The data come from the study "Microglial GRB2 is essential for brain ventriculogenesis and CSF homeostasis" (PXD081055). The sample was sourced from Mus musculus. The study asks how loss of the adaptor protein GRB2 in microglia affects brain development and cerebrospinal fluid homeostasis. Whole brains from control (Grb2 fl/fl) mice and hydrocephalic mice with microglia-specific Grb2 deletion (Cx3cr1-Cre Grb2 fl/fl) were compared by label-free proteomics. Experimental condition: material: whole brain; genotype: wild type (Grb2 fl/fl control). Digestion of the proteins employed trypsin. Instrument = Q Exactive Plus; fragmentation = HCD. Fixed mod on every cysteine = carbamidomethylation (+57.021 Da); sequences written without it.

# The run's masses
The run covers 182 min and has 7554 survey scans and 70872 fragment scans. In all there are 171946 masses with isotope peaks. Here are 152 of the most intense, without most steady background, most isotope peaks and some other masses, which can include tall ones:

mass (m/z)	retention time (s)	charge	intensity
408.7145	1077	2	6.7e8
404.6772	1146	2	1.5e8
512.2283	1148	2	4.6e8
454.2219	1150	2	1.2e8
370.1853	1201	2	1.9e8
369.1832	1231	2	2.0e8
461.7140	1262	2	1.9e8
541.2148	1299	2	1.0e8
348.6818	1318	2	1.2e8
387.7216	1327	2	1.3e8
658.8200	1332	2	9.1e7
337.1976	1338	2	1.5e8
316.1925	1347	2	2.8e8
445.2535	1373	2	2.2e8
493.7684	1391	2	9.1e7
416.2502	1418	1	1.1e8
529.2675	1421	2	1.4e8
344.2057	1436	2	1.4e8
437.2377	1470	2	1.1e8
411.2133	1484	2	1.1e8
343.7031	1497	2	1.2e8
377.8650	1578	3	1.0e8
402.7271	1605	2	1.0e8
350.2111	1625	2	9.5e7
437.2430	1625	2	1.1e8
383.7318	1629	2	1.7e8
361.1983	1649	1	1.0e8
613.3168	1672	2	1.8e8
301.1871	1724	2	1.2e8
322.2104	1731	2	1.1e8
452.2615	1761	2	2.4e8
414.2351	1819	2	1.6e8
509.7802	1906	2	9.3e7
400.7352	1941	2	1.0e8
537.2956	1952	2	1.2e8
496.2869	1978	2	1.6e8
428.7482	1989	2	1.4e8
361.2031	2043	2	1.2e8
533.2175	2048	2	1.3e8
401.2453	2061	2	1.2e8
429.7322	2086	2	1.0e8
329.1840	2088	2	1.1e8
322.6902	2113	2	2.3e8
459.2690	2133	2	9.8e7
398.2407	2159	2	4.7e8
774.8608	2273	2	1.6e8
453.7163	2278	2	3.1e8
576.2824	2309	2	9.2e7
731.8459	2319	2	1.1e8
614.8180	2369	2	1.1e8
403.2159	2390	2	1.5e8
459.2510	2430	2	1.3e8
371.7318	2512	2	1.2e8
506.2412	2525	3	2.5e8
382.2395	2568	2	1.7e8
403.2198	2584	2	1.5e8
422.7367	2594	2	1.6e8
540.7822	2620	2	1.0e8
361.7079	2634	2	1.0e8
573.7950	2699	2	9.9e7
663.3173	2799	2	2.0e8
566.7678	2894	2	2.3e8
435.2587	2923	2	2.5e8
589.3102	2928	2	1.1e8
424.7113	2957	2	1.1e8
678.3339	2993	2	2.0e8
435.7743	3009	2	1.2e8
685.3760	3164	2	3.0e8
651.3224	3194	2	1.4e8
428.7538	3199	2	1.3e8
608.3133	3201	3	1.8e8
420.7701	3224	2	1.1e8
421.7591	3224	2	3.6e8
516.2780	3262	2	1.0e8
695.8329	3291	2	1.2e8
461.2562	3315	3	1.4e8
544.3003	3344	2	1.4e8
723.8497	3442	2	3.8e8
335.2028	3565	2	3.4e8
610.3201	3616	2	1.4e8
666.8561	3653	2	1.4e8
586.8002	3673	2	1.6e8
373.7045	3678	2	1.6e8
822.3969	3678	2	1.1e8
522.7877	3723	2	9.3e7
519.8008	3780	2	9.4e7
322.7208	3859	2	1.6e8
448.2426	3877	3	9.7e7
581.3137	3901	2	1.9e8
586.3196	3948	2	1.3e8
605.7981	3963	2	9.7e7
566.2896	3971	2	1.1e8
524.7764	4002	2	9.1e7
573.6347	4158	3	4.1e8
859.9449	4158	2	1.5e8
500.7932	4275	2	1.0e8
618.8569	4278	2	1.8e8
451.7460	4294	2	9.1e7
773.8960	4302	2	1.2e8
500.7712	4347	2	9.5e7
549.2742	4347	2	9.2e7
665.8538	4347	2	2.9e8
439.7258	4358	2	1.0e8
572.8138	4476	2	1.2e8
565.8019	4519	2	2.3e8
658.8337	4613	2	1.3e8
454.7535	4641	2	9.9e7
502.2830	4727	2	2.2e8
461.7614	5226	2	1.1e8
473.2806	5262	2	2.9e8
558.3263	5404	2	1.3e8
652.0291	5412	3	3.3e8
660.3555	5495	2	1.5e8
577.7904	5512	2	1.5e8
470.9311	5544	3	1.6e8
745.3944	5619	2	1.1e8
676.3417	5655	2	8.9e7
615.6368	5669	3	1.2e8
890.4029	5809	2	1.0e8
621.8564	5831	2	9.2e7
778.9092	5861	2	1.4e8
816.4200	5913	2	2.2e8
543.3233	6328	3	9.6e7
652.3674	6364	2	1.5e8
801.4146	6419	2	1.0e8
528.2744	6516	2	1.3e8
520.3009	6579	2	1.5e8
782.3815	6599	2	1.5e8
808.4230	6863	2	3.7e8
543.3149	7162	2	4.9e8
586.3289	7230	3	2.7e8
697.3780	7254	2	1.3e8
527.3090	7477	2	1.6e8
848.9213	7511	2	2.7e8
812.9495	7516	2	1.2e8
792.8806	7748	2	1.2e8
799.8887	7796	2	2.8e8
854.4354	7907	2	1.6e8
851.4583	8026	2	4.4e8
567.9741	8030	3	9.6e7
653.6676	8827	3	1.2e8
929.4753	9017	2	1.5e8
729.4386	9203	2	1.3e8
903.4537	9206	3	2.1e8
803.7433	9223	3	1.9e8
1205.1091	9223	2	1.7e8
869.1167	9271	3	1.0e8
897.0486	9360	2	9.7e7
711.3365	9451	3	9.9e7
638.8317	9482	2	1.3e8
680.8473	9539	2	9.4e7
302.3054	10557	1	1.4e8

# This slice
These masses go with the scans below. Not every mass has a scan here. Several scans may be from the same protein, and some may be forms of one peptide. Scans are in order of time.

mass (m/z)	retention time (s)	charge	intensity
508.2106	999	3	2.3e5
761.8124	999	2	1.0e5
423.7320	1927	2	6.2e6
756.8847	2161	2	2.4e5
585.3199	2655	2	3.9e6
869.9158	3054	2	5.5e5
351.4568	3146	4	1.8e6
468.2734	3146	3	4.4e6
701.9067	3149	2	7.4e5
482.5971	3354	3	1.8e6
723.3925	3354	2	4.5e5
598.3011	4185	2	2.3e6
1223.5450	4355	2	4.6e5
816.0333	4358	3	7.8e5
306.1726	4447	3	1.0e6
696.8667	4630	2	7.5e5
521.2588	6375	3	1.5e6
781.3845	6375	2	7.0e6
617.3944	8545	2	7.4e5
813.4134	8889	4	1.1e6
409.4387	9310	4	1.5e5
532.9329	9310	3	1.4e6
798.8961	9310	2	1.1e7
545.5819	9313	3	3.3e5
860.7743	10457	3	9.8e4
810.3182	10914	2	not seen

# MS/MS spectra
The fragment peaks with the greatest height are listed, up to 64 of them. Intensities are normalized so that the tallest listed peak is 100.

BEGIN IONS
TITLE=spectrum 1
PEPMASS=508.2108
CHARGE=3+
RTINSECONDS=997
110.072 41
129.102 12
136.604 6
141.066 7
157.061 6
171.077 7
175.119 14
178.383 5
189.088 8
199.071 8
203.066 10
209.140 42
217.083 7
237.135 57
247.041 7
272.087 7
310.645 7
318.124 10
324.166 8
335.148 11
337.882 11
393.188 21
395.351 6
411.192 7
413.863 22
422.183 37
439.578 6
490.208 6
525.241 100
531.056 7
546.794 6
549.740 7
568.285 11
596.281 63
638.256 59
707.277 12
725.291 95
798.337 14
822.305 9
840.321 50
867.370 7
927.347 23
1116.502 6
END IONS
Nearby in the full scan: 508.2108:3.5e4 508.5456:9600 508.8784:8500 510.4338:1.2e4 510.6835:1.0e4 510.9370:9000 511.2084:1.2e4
Fragment assignments: 110.072 -> H immonium | 175.119 -> y1 | 189.088 -> int SE-CO | 199.071 -> int SE-H2O | 203.066 -> int SD | 209.140 -> a2 | 217.083 -> int SE | 237.135 -> b2 | 318.124 -> y2-NH3 | 324.166 -> b3 | 335.148 -> y2 | 393.188 -> b4-H2O | 411.192 -> b4 | 422.183 -> y3 | 525.241 -> b5 | 568.285 -> a6 | 596.281 -> b6 | 638.256 -> y5 | 707.277 -> y6-H2O | 725.291 -> y6 | 798.337 -> b8 | 822.305 -> y7-H2O | 840.321 -> y7 | 867.370 -> b9-H2O | 927.347 -> y8
Sequence: HVSSNASDSESSCR
Estimated confidence: 0.99
Source protein: Discs large MAGUK scaffold protein 2 (Dlg2, A0A571BEK3)

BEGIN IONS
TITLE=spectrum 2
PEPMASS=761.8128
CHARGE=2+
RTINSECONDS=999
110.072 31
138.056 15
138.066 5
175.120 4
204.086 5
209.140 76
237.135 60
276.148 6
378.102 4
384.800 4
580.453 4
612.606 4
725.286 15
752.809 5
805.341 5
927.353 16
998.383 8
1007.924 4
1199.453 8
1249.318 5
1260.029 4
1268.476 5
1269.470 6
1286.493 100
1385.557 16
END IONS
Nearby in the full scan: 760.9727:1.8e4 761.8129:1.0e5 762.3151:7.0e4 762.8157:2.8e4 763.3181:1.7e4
Same neutral mass as scan 1, in a different charge state and at about the same time. The peaks in common include scan 1's b2, y1, y6 and y8.
Fragment assignments: 110.072 -> H immonium | 175.120 -> y1 | 209.140 -> a2 | 237.135 -> b2 | 725.286 -> y6 | 752.809 -> precursor-H2O^2 | 927.353 -> y8 | 998.383 -> y9 | 1199.453 -> y11 | 1268.476 -> y12-H2O | 1269.470 -> y12-NH3 | 1286.493 -> y12 | 1385.557 -> y13
Sequence: HVSSNASDSESSCR
Estimated confidence: 0.99
Source protein: Discs large MAGUK scaffold protein 2 (Dlg2, A0A571BEK3)

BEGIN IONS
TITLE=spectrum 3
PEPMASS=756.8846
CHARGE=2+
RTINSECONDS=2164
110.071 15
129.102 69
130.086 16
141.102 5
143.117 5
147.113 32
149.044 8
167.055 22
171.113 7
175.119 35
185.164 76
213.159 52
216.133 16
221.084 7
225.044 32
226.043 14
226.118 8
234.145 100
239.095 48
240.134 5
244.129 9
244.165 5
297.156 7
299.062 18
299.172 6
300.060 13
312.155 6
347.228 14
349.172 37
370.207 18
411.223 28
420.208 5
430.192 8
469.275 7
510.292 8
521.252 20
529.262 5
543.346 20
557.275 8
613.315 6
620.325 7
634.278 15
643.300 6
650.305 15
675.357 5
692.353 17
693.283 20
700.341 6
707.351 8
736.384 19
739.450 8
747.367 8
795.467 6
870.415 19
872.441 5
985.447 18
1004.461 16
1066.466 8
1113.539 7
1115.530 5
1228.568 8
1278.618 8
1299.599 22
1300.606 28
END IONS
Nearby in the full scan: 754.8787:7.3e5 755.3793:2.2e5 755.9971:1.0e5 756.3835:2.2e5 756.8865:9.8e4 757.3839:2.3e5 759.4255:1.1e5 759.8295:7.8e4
Fragment assignments: 129.102 -> y1-H2O | 130.086 -> y1-NH3 | 147.113 -> y1 | 216.133 -> y2-H2O | 234.145 -> y2 | 240.134 -> b3-NH3 | 347.228 -> y3 | 707.351 -> y6 | 747.367 -> precursor-H2O^2 | 870.415 -> y7 | 1278.618 -> b12
Sequence: KAGAQSVYACELSK at M+1
Estimated confidence: 0.80
Source protein: Protein arginine N-methyltransferase 9 (Prmt9, Q3U3W5), if the peptide is right

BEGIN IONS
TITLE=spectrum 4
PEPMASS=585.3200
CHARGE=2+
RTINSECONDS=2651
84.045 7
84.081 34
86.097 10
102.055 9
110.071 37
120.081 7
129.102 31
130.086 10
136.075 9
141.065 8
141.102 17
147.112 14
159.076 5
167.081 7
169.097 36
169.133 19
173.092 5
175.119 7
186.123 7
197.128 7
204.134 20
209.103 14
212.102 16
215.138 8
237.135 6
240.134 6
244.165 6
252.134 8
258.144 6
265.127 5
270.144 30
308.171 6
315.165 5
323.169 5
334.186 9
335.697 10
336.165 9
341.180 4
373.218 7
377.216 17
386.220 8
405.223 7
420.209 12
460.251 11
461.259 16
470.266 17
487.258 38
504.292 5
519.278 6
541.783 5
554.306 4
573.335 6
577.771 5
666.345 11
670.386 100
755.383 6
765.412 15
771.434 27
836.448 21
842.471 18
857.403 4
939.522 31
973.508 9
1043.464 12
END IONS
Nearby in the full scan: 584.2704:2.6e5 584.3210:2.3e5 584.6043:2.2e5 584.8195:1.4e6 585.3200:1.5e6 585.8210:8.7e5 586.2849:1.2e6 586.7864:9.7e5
Fragment assignments: 84.045 -> E-H2O immonium | 84.081 -> K-NH3 immonium | 102.055 -> E immonium | 110.071 -> H immonium | 120.081 -> F immonium | 129.102 -> y1-H2O | 130.086 -> y1-NH3 | 147.112 -> y1 | 169.133 -> a2 | 186.123 -> y2-H2O | 197.128 -> b2 | 204.134 -> y2 | 308.171 -> int VHA | 315.165 -> y3-H2O | 334.186 -> b3 | 405.223 -> b4 | 420.209 -> y4 | 487.258 -> y9^2 | 504.292 -> b5 | 519.278 -> y5 | 666.345 -> y6 | 765.412 -> y7 | 836.448 -> y8 | 973.508 -> y9
Sequence: PVHAVFVSEGK
Estimated confidence: 0.99
Source protein: Coronin-1A (Coro1a, O89053)

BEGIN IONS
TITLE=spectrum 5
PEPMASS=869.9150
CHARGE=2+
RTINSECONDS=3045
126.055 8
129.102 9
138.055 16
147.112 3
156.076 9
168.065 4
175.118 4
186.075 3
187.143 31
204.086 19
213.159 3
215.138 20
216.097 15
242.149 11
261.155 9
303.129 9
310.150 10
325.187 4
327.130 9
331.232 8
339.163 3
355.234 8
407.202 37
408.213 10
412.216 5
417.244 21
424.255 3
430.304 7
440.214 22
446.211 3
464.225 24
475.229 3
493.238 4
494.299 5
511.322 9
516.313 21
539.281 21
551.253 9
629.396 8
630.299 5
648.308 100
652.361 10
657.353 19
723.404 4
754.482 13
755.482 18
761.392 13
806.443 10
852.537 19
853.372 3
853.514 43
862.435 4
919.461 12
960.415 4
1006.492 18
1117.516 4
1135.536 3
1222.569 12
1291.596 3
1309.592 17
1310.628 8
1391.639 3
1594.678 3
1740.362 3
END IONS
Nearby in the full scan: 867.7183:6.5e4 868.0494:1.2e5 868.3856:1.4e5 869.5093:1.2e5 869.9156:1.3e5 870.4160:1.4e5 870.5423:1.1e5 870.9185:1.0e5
Fragment assignments: 156.076 -> y1 | 187.143 -> a2 | 215.138 -> b2 | 216.097 -> int SQ | 303.129 -> int SQS | 310.150 -> y3 | 339.163 -> int PSGP | 407.202 -> y4 | 412.216 -> b4-H2O | 464.225 -> y5 | 493.238 -> int PSGPPG | 551.253 -> y6 | 630.299 -> y7-H2O | 648.308 -> y7 | 761.392 -> y8 | 862.435 -> y9 | 919.461 -> y10 | 960.415 -> b10-H2O | 1006.492 -> y11 | 1117.516 -> y12-H2O | 1135.536 -> y12 | 1222.569 -> y13 | 1291.596 -> y14-H2O | 1309.592 -> y14
Sequence: TLSQSSESGTLPSGPPGH
Estimated confidence: 0.99
Source protein: Protein NDRG2 (Ndrg2, Q9QYG0)

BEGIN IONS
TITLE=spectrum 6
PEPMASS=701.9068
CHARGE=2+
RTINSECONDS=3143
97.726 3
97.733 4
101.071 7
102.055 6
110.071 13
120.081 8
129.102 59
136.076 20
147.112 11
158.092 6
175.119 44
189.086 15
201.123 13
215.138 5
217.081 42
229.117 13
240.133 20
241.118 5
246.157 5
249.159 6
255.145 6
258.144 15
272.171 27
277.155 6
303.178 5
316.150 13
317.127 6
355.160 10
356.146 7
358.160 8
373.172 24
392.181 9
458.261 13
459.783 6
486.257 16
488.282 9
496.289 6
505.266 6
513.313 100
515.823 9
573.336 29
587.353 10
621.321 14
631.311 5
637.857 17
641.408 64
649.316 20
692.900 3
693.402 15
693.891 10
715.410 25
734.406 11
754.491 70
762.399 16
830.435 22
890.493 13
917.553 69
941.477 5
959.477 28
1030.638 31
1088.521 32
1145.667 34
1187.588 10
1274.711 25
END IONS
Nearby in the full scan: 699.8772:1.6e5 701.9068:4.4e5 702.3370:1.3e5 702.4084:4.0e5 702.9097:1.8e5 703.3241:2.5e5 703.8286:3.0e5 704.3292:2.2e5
Fragment assignments: 101.071 -> Q immonium | 102.055 -> E immonium | 136.076 -> Y immonium | 158.092 -> y1-NH3 | 175.119 -> y1 | 201.123 -> int DL-CO | 229.117 -> int DL | 240.133 -> b2-H2O | 241.118 -> b2-NH3 | 249.159 -> int LY-CO | 258.144 -> b2 | 277.155 -> int LY | 303.178 -> y2 | 355.160 -> b3-H2O | 356.146 -> b3-NH3 | 358.160 -> int EDL | 373.172 -> b3 | 392.181 -> int DLY | 458.261 -> a4 | 486.257 -> b4 | 496.289 -> y4-NH3 | 505.266 -> int DLYL | 513.313 -> y4 | 515.823 -> y8^2 | 573.336 -> y9^2 | 621.321 -> a5 | 631.311 -> b5-H2O | 637.857 -> y10^2 | 641.408 -> y5 | 649.316 -> b5 | 692.900 -> precursor-H2O^2 | 734.406 -> a6 | 754.491 -> y6 | 762.399 -> b6 | 890.493 -> b7 | 917.553 -> y7 | 1030.638 -> y8 | 1145.667 -> y9 | 1274.711 -> y10
Sequence: KEDLYLKPIQR
Estimated confidence: 0.99
Source protein: Elongation factor 2 (Eef2, P58252)

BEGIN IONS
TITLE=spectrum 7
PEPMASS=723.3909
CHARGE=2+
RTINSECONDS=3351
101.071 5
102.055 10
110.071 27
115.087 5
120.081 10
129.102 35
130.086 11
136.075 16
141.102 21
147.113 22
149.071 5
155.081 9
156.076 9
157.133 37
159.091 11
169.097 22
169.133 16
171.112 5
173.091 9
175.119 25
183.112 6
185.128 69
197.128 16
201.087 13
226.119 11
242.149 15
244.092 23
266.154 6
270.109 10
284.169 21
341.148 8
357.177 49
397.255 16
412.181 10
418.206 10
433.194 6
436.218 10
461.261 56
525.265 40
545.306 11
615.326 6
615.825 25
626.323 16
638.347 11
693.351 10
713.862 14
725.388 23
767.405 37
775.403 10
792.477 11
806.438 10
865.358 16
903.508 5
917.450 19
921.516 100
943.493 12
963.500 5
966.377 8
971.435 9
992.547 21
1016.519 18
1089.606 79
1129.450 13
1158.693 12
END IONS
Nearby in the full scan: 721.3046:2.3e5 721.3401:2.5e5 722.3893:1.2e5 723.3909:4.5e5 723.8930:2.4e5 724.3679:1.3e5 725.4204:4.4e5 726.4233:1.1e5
Fragment assignments: 110.071 -> H immonium | 129.102 -> y1-H2O | 130.086 -> y1-NH3 | 141.102 -> int PA-CO | 147.113 -> y1 | 157.133 -> a2 | 169.097 -> int PA | 169.133 -> int PV-CO | 185.128 -> b2 | 197.128 -> int PV | 242.149 -> b3 | 244.092 -> int AGD | 270.109 -> int GDP | 284.169 -> y2 | 341.148 -> int AGDP | 357.177 -> b4 | 397.255 -> y3 | 436.218 -> b5-H2O | 461.261 -> y8^2 | 525.265 -> b6 | 545.306 -> y10^2 | 626.323 -> y5 | 638.347 -> int PVVNDI | 725.388 -> y6 | 806.438 -> y7-H2O | 903.508 -> y8-H2O | 921.516 -> y8 | 992.547 -> y9 | 1089.606 -> y10
Sequence: LAGDPAPVVNDIHK
Estimated confidence: 0.99
Source protein: Dystroglycan 1 (Dag1, Q62165)

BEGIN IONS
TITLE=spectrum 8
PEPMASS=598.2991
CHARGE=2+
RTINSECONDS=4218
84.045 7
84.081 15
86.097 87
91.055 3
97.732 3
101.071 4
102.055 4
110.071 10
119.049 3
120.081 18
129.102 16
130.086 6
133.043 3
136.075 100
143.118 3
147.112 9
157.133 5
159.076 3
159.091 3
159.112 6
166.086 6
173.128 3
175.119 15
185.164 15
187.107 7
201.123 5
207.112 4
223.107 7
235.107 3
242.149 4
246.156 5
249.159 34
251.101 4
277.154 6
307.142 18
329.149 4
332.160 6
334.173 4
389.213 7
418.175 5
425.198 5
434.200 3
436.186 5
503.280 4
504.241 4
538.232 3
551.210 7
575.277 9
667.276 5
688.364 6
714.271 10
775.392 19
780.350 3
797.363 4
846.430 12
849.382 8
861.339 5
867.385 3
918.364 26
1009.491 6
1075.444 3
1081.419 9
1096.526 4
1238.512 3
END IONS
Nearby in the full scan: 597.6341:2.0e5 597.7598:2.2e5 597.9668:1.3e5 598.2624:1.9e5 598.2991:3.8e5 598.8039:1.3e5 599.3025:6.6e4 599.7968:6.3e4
Fragment assignments: 86.097 -> L/I immonium | 136.075 -> Y immonium | 159.076 -> int AS | 159.112 -> a2 | 173.128 -> int SL-CO | 175.119 -> y1 | 187.107 -> b2 | 201.123 -> int SL | 207.112 -> int YA-CO | 223.107 -> int SY-CO | 235.107 -> int YA | 251.101 -> int SY | 332.160 -> b3-H2O | 389.213 -> y3 | 504.241 -> y4 | 575.277 -> y5 | 688.364 -> y6 | 775.392 -> y7 | 846.430 -> y8 | 1009.491 -> y9 | 1096.526 -> y10
Sequence: VSYASLADVDR
Estimated confidence: 0.99
Source protein: Mitochondrial 10-formyltetrahydrofolate dehydrogenase (Aldh1l2, Q8K009)
Probably co-isolated: IYGFYDECK, 2+, precursor 597.76. Ions: 147.112 -> y1 | 277.154 -> b2 | 307.142 -> y2 | 334.173 -> b3 | 436.186 -> y3 | 551.210 -> y4 | 714.271 -> y5 | 861.339 -> y6 | 918.364 -> y7

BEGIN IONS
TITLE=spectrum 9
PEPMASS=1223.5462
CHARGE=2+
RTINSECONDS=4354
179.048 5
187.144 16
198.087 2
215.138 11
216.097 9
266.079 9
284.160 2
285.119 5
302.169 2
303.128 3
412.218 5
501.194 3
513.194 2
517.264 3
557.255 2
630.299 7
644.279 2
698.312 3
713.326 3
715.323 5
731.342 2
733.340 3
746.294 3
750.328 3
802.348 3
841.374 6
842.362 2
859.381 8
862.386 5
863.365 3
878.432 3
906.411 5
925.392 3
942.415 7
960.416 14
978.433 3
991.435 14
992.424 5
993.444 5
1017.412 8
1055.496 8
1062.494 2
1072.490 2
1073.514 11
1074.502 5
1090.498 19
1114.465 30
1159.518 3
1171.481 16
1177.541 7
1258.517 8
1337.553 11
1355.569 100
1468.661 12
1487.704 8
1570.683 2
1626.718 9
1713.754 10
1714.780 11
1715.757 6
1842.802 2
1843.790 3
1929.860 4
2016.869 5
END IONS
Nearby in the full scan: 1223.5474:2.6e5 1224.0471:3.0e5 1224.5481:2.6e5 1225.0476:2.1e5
Compared with scan 5, the neutral mass is about 707.26 Da heavier. Recurring here: scan 5's b2. Shifted by that mass: scan 5's y3 to 1017.412 (y9 here), y4 to 1114.465 (y10 here), y5 to 1171.481 (y11 here), y6 to 1258.517 (y12 here), y7 to 1355.569 (y13 here).
Fragment assignments: 179.048 -> y1 | 187.144 -> a2 | 198.087 -> int SQ-H2O | 215.138 -> b2 | 216.097 -> int SQ | 266.079 -> y2 | 284.160 -> b3-H2O | 285.119 -> int SQS-H2O | 302.169 -> b3 | 303.128 -> int SQS | 412.218 -> b4-H2O | 517.264 -> b5 | 715.323 -> b7-H2O | 733.340 -> b7 | 802.348 -> b8-H2O | 859.381 -> b9-H2O | 960.416 -> b10-H2O | 978.433 -> b10 | 1017.412 -> y9 | 1073.514 -> b11-H2O | 1074.502 -> b11-NH3 | 1114.465 -> y10 | 1171.481 -> y11 | 1258.517 -> y12 | 1337.553 -> y13-H2O | 1355.569 -> y13 | 1468.661 -> y14 | 1626.718 -> y16 | 1713.754 -> y17 | 1842.802 -> y18 | 1843.790 -> y18+i | 1929.860 -> y19 | 2016.869 -> y20
Sequence: TLSQSSESGTLPSGPPGHTMEVSC
Estimated confidence: 0.99
Source protein: Protein NDRG2 (Ndrg2, Q9QYG0)

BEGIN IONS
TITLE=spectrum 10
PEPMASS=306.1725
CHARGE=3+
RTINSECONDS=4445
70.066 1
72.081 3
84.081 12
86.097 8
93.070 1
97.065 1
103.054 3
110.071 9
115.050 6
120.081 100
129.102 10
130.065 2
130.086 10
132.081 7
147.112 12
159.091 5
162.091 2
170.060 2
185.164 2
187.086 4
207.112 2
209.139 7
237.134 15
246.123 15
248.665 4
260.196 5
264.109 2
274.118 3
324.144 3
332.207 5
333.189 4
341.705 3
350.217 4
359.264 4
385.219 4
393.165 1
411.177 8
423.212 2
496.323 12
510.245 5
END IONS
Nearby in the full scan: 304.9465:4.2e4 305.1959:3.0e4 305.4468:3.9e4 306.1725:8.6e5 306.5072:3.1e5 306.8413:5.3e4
Fragment assignments: 72.081 -> V immonium | 84.081 -> K-NH3 immonium | 86.097 -> L/I immonium | 110.071 -> H immonium | 120.081 -> F immonium | 129.102 -> y1-H2O | 130.086 -> y1-NH3 | 147.112 -> y1 | 159.091 -> W immonium | 207.112 -> a2 | 209.139 -> int HV-CO | 237.134 -> int HV | 246.123 -> int SW-CO | 248.665 -> y4^2 | 260.196 -> y2 | 274.118 -> int SW | 324.144 -> int WH | 333.189 -> y5-NH3^2 | 341.705 -> y5^2 | 350.217 -> int HVI | 359.264 -> y3 | 385.219 -> y6^2 | 393.165 -> int SWH-H2O | 411.177 -> int SWH | 423.212 -> int WHV | 496.323 -> y4 | 510.245 -> int SWHV
Sequence: FSWHVIK
Estimated confidence: 0.99
Source protein: Glutathione reductase, mitochondrial (Gsr, P47791)

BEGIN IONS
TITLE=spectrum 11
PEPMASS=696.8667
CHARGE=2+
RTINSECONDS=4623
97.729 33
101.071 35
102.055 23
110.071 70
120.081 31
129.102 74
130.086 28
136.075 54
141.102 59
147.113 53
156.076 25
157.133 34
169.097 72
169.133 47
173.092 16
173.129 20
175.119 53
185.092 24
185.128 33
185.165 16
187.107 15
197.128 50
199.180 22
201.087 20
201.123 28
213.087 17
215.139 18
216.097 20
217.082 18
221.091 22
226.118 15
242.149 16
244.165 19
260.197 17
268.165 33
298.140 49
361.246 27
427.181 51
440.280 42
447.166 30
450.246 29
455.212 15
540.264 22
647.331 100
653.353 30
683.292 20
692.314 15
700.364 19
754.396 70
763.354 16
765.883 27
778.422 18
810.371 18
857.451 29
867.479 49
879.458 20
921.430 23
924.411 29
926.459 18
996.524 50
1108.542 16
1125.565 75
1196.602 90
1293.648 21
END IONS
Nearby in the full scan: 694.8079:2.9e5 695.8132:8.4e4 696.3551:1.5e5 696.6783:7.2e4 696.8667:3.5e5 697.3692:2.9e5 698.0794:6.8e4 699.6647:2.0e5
Fragment assignments: 102.055 -> E immonium | 129.102 -> y1-H2O | 130.086 -> y1-NH3 | 136.075 -> Y immonium | 147.113 -> y1 | 169.133 -> a2 | 197.128 -> b2 | 260.197 -> y2 | 268.165 -> b3 | 298.140 -> int PAE | 361.246 -> y3 | 427.181 -> int PAEE | 540.264 -> int PAEEI | 647.331 -> y11^2 | 653.353 -> y5 | 754.396 -> y6 | 867.479 -> y7 | 996.524 -> y8 | 1108.542 -> y9-NH3 | 1125.565 -> y9 | 1196.602 -> y10 | 1293.648 -> y11
Sequence: VPAEEITYETLK
Estimated confidence: 0.99
Source protein: Protein EFR3 homolog B (Efr3b, Q6ZQ18)

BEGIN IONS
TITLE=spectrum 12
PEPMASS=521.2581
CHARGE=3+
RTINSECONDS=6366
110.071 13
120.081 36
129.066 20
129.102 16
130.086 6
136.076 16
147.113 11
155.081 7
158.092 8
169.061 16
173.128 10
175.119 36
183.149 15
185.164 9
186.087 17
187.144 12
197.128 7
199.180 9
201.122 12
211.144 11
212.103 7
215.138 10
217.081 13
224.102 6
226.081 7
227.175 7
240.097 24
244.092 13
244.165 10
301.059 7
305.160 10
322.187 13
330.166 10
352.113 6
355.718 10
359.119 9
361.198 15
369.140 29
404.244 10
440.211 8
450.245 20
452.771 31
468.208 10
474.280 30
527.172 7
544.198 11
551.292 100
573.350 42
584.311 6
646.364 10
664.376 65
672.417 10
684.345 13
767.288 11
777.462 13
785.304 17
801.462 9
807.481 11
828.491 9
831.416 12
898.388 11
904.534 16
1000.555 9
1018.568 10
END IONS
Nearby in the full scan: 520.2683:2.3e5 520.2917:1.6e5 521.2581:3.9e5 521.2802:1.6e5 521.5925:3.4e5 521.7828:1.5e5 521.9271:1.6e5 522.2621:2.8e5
Fragment assignments: 120.081 -> F immonium | 155.081 -> int PG | 158.092 -> a2 | 169.061 -> b2-NH3 | 173.128 -> int SL-CO | 175.119 -> y1 | 186.087 -> b2 | 187.144 -> int LT-CO | 197.128 -> int LT-H2O | 199.180 -> int LL-CO | 201.122 -> int SL | 215.138 -> int LT | 226.081 -> int NE-H2O | 227.175 -> int LL | 244.092 -> int NE | 305.160 -> y2-NH3 | 322.187 -> y2 | 359.119 -> int NED | 450.245 -> y3 | 527.172 -> b5-NH3 | 544.198 -> b5 | 551.292 -> y4 | 646.364 -> y5-H2O | 664.376 -> y5 | 767.288 -> b8-H2O | 777.462 -> y6 | 785.304 -> b8 | 898.388 -> b9 | 1000.555 -> y9-H2O | 1018.568 -> y9
Sequence: GQNEDPGSLLTQFR
Estimated confidence: 0.99
Source protein: Amino acid transporter heavy chain SLC3A2 (Slc3a2, P10852)

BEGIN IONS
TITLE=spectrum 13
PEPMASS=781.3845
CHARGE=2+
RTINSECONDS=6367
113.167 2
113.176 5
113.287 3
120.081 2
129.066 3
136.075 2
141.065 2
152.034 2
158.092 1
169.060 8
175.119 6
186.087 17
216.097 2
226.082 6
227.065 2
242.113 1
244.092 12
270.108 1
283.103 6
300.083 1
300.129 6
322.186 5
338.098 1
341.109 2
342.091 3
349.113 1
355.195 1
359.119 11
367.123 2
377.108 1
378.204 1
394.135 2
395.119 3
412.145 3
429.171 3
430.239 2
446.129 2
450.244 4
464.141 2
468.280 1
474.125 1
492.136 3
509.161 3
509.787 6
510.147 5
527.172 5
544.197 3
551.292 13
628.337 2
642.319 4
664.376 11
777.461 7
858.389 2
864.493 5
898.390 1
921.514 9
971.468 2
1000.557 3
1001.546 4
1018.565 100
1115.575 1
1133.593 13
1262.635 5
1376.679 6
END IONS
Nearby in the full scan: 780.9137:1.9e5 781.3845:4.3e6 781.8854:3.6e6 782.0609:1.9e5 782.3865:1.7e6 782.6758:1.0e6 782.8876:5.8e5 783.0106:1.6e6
Same neutral mass as scan 12, at another charge and at about the same time. The peaks in common include that scan's b9, y1, y2, y3, y4, y5, y6 and y9.
Fragment assignments: 120.081 -> F immonium | 158.092 -> a2 | 169.060 -> b2-NH3 | 175.119 -> y1 | 186.087 -> b2 | 216.097 -> int NE-CO | 226.082 -> int NE-H2O | 242.113 -> int PGS | 244.092 -> int NE | 270.108 -> int DPG | 283.103 -> b3-NH3 | 300.129 -> b3 | 322.186 -> y2 | 341.109 -> int NED-H2O | 355.195 -> int PGSL | 359.119 -> int NED | 412.145 -> b4-NH3 | 429.171 -> b4 | 450.244 -> y3 | 468.280 -> int PGSLL | 509.787 -> y9^2 | 527.172 -> b5-NH3 | 544.197 -> b5 | 551.292 -> y4 | 664.376 -> y5 | 777.461 -> y6 | 864.493 -> y7 | 898.390 -> b9 | 921.514 -> y8 | 1000.557 -> y9-H2O | 1001.546 -> y9-NH3 | 1018.565 -> y9 | 1115.575 -> y10-H2O | 1133.593 -> y10 | 1262.635 -> y11 | 1376.679 -> y12
Sequence: GQNEDPGSLLTQFR
Estimated confidence: 0.99
Source protein: Amino acid transporter heavy chain SLC3A2 (Slc3a2, P10852)

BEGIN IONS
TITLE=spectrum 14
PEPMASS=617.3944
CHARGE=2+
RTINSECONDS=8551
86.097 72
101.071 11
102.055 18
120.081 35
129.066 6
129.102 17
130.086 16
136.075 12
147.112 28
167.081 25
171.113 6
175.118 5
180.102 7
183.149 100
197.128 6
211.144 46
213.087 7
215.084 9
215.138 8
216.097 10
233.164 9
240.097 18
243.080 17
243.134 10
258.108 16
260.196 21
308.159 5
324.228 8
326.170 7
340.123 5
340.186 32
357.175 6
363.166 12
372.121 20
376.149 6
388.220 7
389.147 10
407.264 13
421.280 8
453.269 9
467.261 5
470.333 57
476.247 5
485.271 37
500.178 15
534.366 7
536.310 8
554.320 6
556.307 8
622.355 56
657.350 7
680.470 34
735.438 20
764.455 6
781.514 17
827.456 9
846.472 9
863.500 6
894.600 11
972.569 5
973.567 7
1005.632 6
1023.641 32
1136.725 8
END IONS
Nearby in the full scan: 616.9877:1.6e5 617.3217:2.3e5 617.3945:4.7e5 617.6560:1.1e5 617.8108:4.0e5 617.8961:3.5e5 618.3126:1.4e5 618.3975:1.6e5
Fragment assignments: 86.097 -> L/I immonium | 102.055 -> E immonium | 129.102 -> y1-H2O | 130.086 -> y1-NH3 | 147.112 -> y1 | 183.149 -> a2 | 197.128 -> int LT-H2O | 211.144 -> b2 | 215.138 -> int LT | 243.134 -> int IE | 260.196 -> y2 | 324.228 -> int LPL | 340.186 -> b3 | 421.280 -> int PLPL | 453.269 -> b4 | 470.333 -> y4 | 534.366 -> int PLPLL | 536.310 -> b5-H2O | 554.320 -> b5 | 680.470 -> y6 | 764.455 -> b7 | 781.514 -> y7 | 894.600 -> y8 | 1005.632 -> y9-H2O | 1023.641 -> y9 | 1136.725 -> y10
Sequence: PIELTPLPLLK
Estimated confidence: 0.99
Source protein: Serine/threonine-protein phosphatase 2A 56 kDa regulatory subunit epsilon isoform (Ppp2r5e, Q61151)

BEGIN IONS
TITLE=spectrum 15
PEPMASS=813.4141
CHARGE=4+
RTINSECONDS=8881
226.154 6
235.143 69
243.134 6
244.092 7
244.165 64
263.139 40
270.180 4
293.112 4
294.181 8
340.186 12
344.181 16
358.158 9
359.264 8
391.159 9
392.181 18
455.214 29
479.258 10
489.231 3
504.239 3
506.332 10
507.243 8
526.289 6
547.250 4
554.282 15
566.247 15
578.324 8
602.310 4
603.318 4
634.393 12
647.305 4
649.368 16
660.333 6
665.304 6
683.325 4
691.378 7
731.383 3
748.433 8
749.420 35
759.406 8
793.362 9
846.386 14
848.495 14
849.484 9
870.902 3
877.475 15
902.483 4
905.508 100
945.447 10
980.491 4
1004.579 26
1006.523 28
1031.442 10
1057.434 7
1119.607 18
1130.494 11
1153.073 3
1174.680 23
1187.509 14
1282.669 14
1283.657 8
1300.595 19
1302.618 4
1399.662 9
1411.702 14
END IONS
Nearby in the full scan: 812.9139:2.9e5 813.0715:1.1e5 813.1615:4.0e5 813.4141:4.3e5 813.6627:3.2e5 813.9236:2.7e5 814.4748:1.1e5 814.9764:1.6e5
Fragment assignments: 270.180 -> int IVG | 340.186 -> int EPI | 358.158 -> int IED | 359.264 -> y3 | 391.159 -> int DQF | 392.181 -> int YVE | 455.214 -> int PIED | 489.231 -> int YVEP | 506.332 -> y4 | 554.282 -> int PIEDV | 634.393 -> y5 | 749.420 -> y6 | 848.495 -> y7 | 905.508 -> y8 | 1004.579 -> y9 | 1006.523 -> y19-NH3^2 | 1174.680 -> y11 | 1300.595 -> b24-NH3^2
Sequence: M(ox)MGRYVEPIEDVPCGNIVGLVGVDQFLVK
Estimated confidence: 0.50
Alternative assignments: MM(ox)GRYVEPIEDVPCGNIVGLVGVDQFLVK (prob. 0.40)
Source protein: Elongation factor 2 (Eef2, P58252)

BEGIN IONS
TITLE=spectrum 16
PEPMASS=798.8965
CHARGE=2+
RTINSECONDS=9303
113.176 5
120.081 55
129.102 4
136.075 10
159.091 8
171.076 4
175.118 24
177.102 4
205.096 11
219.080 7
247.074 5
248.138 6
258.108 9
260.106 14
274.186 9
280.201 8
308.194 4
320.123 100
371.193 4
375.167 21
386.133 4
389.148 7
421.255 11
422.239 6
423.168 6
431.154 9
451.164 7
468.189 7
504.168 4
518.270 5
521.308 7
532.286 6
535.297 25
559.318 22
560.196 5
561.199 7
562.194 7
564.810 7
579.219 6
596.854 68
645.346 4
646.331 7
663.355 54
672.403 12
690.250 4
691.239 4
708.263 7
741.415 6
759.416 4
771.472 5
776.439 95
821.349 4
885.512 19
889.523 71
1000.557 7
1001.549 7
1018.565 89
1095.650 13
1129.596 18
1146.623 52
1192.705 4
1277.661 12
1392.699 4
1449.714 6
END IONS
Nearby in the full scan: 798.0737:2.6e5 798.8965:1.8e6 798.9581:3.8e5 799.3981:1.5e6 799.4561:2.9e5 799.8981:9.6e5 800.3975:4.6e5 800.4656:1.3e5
Fragment assignments: 120.081 -> F immonium | 175.118 -> y1 | 177.102 -> a2 | 205.096 -> b2 | 219.080 -> int DM-CO | 247.074 -> int DM | 258.108 -> int QE | 260.106 -> int MQ | 274.186 -> y2 | 320.123 -> b3 | 371.193 -> int QEI | 389.148 -> int MQE | 421.255 -> y3 | 423.168 -> a4 | 451.164 -> b4 | 518.270 -> y4-NH3 | 535.297 -> y4 | 562.194 -> b5-NH3 | 564.810 -> y9-H2O^2 | 579.219 -> b5 | 646.331 -> y5-NH3 | 663.355 -> y5 | 690.250 -> b6-H2O | 691.239 -> b6-NH3 | 708.263 -> b6 | 759.416 -> y6-NH3 | 776.439 -> y6 | 821.349 -> b7 | 889.523 -> y7 | 1000.557 -> y8-H2O | 1018.565 -> y8 | 1129.596 -> y9-NH3 | 1146.623 -> y9 | 1277.661 -> y10 | 1392.699 -> y11 | 1449.714 -> y12
Sequence: FGDMQEIIQNFVR
Estimated confidence: 0.99
Source protein: Protein NDRG2 (Ndrg2, Q9QYG0)

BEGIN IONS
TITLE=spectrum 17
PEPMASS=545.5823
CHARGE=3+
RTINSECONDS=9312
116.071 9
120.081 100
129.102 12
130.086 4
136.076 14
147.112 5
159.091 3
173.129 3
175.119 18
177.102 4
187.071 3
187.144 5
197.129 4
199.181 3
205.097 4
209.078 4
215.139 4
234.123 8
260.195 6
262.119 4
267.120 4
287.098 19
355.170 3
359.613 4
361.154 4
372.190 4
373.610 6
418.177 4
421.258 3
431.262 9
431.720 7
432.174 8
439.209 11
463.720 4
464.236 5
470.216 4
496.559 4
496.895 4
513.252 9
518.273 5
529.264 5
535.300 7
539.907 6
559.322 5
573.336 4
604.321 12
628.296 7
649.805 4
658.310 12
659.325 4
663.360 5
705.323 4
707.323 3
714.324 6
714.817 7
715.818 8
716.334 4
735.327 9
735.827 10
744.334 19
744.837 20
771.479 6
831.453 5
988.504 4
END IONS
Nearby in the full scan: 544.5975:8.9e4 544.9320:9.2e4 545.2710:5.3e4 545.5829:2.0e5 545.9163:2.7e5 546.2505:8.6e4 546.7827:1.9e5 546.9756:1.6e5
Against scan 16, the neutral mass is about 37.95 Da heavier. Recurring here: scan 16's b2, y1, y3, y4 and y5.
Fragment assignments: 120.081 -> F immonium | 175.119 -> y1 | 177.102 -> a2 | 205.097 -> b2 | 234.123 -> int NF-CO | 262.119 -> int NF | 421.258 -> y3 | 439.209 -> y10^3 | 496.559 -> y12^3 | 496.895 -> y12^3+i | 518.273 -> y4-NH3 | 535.300 -> y4 | 539.907 -> precursor-NH3^3 | 649.805 -> y10-NH3^2 | 658.310 -> y10^2 | 663.360 -> y5 | 715.818 -> y11^2 | 735.327 -> y12-H2O^2 | 735.827 -> y12-NH3^2 | 744.334 -> y12^2 | 744.837 -> y12^2+i
Sequence: FGDMQEIIQNFVR plus a calcium ion in place of two protons (+37.947 Da), site not determined
Estimated confidence: 0.90
Source protein: Protein NDRG2 (Ndrg2, Q9QYG0)

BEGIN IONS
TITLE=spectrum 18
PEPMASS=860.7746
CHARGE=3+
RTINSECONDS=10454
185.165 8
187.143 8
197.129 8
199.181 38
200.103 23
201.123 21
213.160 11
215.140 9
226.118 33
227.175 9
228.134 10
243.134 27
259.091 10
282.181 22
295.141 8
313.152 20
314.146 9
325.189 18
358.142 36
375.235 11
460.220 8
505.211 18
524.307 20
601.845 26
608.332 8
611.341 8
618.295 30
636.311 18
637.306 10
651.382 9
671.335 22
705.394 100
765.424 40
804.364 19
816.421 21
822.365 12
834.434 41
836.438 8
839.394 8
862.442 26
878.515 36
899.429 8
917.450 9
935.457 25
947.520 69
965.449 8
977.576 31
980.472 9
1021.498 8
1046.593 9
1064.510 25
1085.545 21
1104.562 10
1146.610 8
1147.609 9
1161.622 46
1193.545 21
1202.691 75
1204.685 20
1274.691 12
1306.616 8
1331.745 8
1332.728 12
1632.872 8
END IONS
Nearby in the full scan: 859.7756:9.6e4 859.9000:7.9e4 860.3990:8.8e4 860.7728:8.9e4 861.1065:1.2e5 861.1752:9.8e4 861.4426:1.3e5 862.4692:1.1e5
Fragment assignments: 185.165 -> int VI-CO | 197.129 -> y3^2 | 199.181 -> int IL-CO | 201.123 -> a2 | 213.160 -> int VI | 215.140 -> int EL-CO | 227.175 -> int IL | 243.134 -> int EL | 259.091 -> int EE | 295.141 -> int PSQ-H2O | 313.152 -> int PSQ | 358.142 -> b3-H2O | 460.220 -> int PSQF | 505.211 -> b4-H2O | 608.332 -> y5 | 618.295 -> b5-H2O | 636.311 -> b5 | 705.394 -> y6 | 804.364 -> b7-H2O | 816.421 -> y7-H2O | 822.365 -> b7 | 834.434 -> y7 | 917.450 -> b8-H2O | 935.457 -> b8 | 947.520 -> y8 | 1046.593 -> y9 | 1064.510 -> b9 | 1161.622 -> y10 | 1193.545 -> b10 | 1274.691 -> y11 | 1306.616 -> b11
Sequence: EVM(ox)FLGELEEILDVIEPSQFVK
Estimated confidence: 0.99
Source protein: Serine/threonine-protein phosphatase 2A 56 kDa regulatory subunit epsilon isoform (Ppp2r5e, Q61151)

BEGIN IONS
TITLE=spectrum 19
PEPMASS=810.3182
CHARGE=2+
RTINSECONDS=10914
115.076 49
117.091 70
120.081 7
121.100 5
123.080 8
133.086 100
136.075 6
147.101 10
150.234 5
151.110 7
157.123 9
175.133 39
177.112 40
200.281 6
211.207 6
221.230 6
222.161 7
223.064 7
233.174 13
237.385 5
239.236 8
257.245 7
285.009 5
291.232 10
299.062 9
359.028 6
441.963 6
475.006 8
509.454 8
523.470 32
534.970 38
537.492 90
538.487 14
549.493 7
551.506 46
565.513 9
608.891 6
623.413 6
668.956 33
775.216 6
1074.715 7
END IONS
Fragment assignments: no ion series assigned
Sequence: not identified

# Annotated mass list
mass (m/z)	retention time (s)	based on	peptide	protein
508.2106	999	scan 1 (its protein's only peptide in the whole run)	HVSSNASDSESSCR	Dlg2 (rests on one peptide)
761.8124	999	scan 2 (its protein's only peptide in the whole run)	HVSSNASDSESSCR	Dlg2 (rests on one peptide)
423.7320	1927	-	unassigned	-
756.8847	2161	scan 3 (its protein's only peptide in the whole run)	KAGAQSVYACELSK at M+1 (uncertain)	Prmt9, if the peptide is right (rests on one peptide)
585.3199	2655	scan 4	PVHAVFVSEGK	Coro1a
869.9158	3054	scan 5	TLSQSSESGTLPSGPPGH	Ndrg2
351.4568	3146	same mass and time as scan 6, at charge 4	KEDLYLKPIQR	Eef2
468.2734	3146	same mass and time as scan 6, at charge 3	KEDLYLKPIQR	Eef2
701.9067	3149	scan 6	KEDLYLKPIQR	Eef2
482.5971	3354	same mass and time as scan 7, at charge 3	LAGDPAPVVNDIHK	Dag1
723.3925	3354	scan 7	LAGDPAPVVNDIHK	Dag1
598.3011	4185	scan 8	VSYASLADVDR	Aldh1l2
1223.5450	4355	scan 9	TLSQSSESGTLPSGPPGHTMEVSC	Ndrg2
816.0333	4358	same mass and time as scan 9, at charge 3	TLSQSSESGTLPSGPPGHTMEVSC	Ndrg2
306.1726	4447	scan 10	FSWHVIK	Gsr
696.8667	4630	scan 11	VPAEEITYETLK	Efr3b
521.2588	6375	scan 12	GQNEDPGSLLTQFR	Slc3a2
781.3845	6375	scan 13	GQNEDPGSLLTQFR	Slc3a2
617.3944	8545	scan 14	PIELTPLPLLK	Ppp2r5e
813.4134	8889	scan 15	M(ox)MGRYVEPIEDVPCGNIVGLVGVDQFLVK (site uncertain)	Eef2
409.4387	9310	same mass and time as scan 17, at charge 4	FGDMQEIIQNFVR with a calcium ion in place of two protons (+37.947 Da) (unlocalised)	Ndrg2
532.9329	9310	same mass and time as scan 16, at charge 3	FGDMQEIIQNFVR	Ndrg2
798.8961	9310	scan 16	FGDMQEIIQNFVR	Ndrg2
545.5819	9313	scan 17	FGDMQEIIQNFVR plus a calcium ion in place of two protons (+37.947 Da), site not determined	Ndrg2
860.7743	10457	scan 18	EVM(ox)FLGELEEILDVIEPSQFVK	Ppp2r5e
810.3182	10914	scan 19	unassigned	-

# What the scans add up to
- Scans 5, 9, 16 and 17: 3 peptides of Protein NDRG2 (Ndrg2, Q9QYG0). These scans cover residues 85-97 and 348-371 of its 371 residues.
- Scans 6 and 15: 2 peptides of Elongation factor 2 (Eef2, P58252). These scans cover residues 439-449 and 453-481 of its 858 residues.
- Scans 14 and 18: 2 peptides of Serine/threonine-protein phosphatase 2A 56 kDa regulatory subunit epsilon isoform (Ppp2r5e, Q61151). These scans cover residues 42-52 and 318-339 of its 467 residues.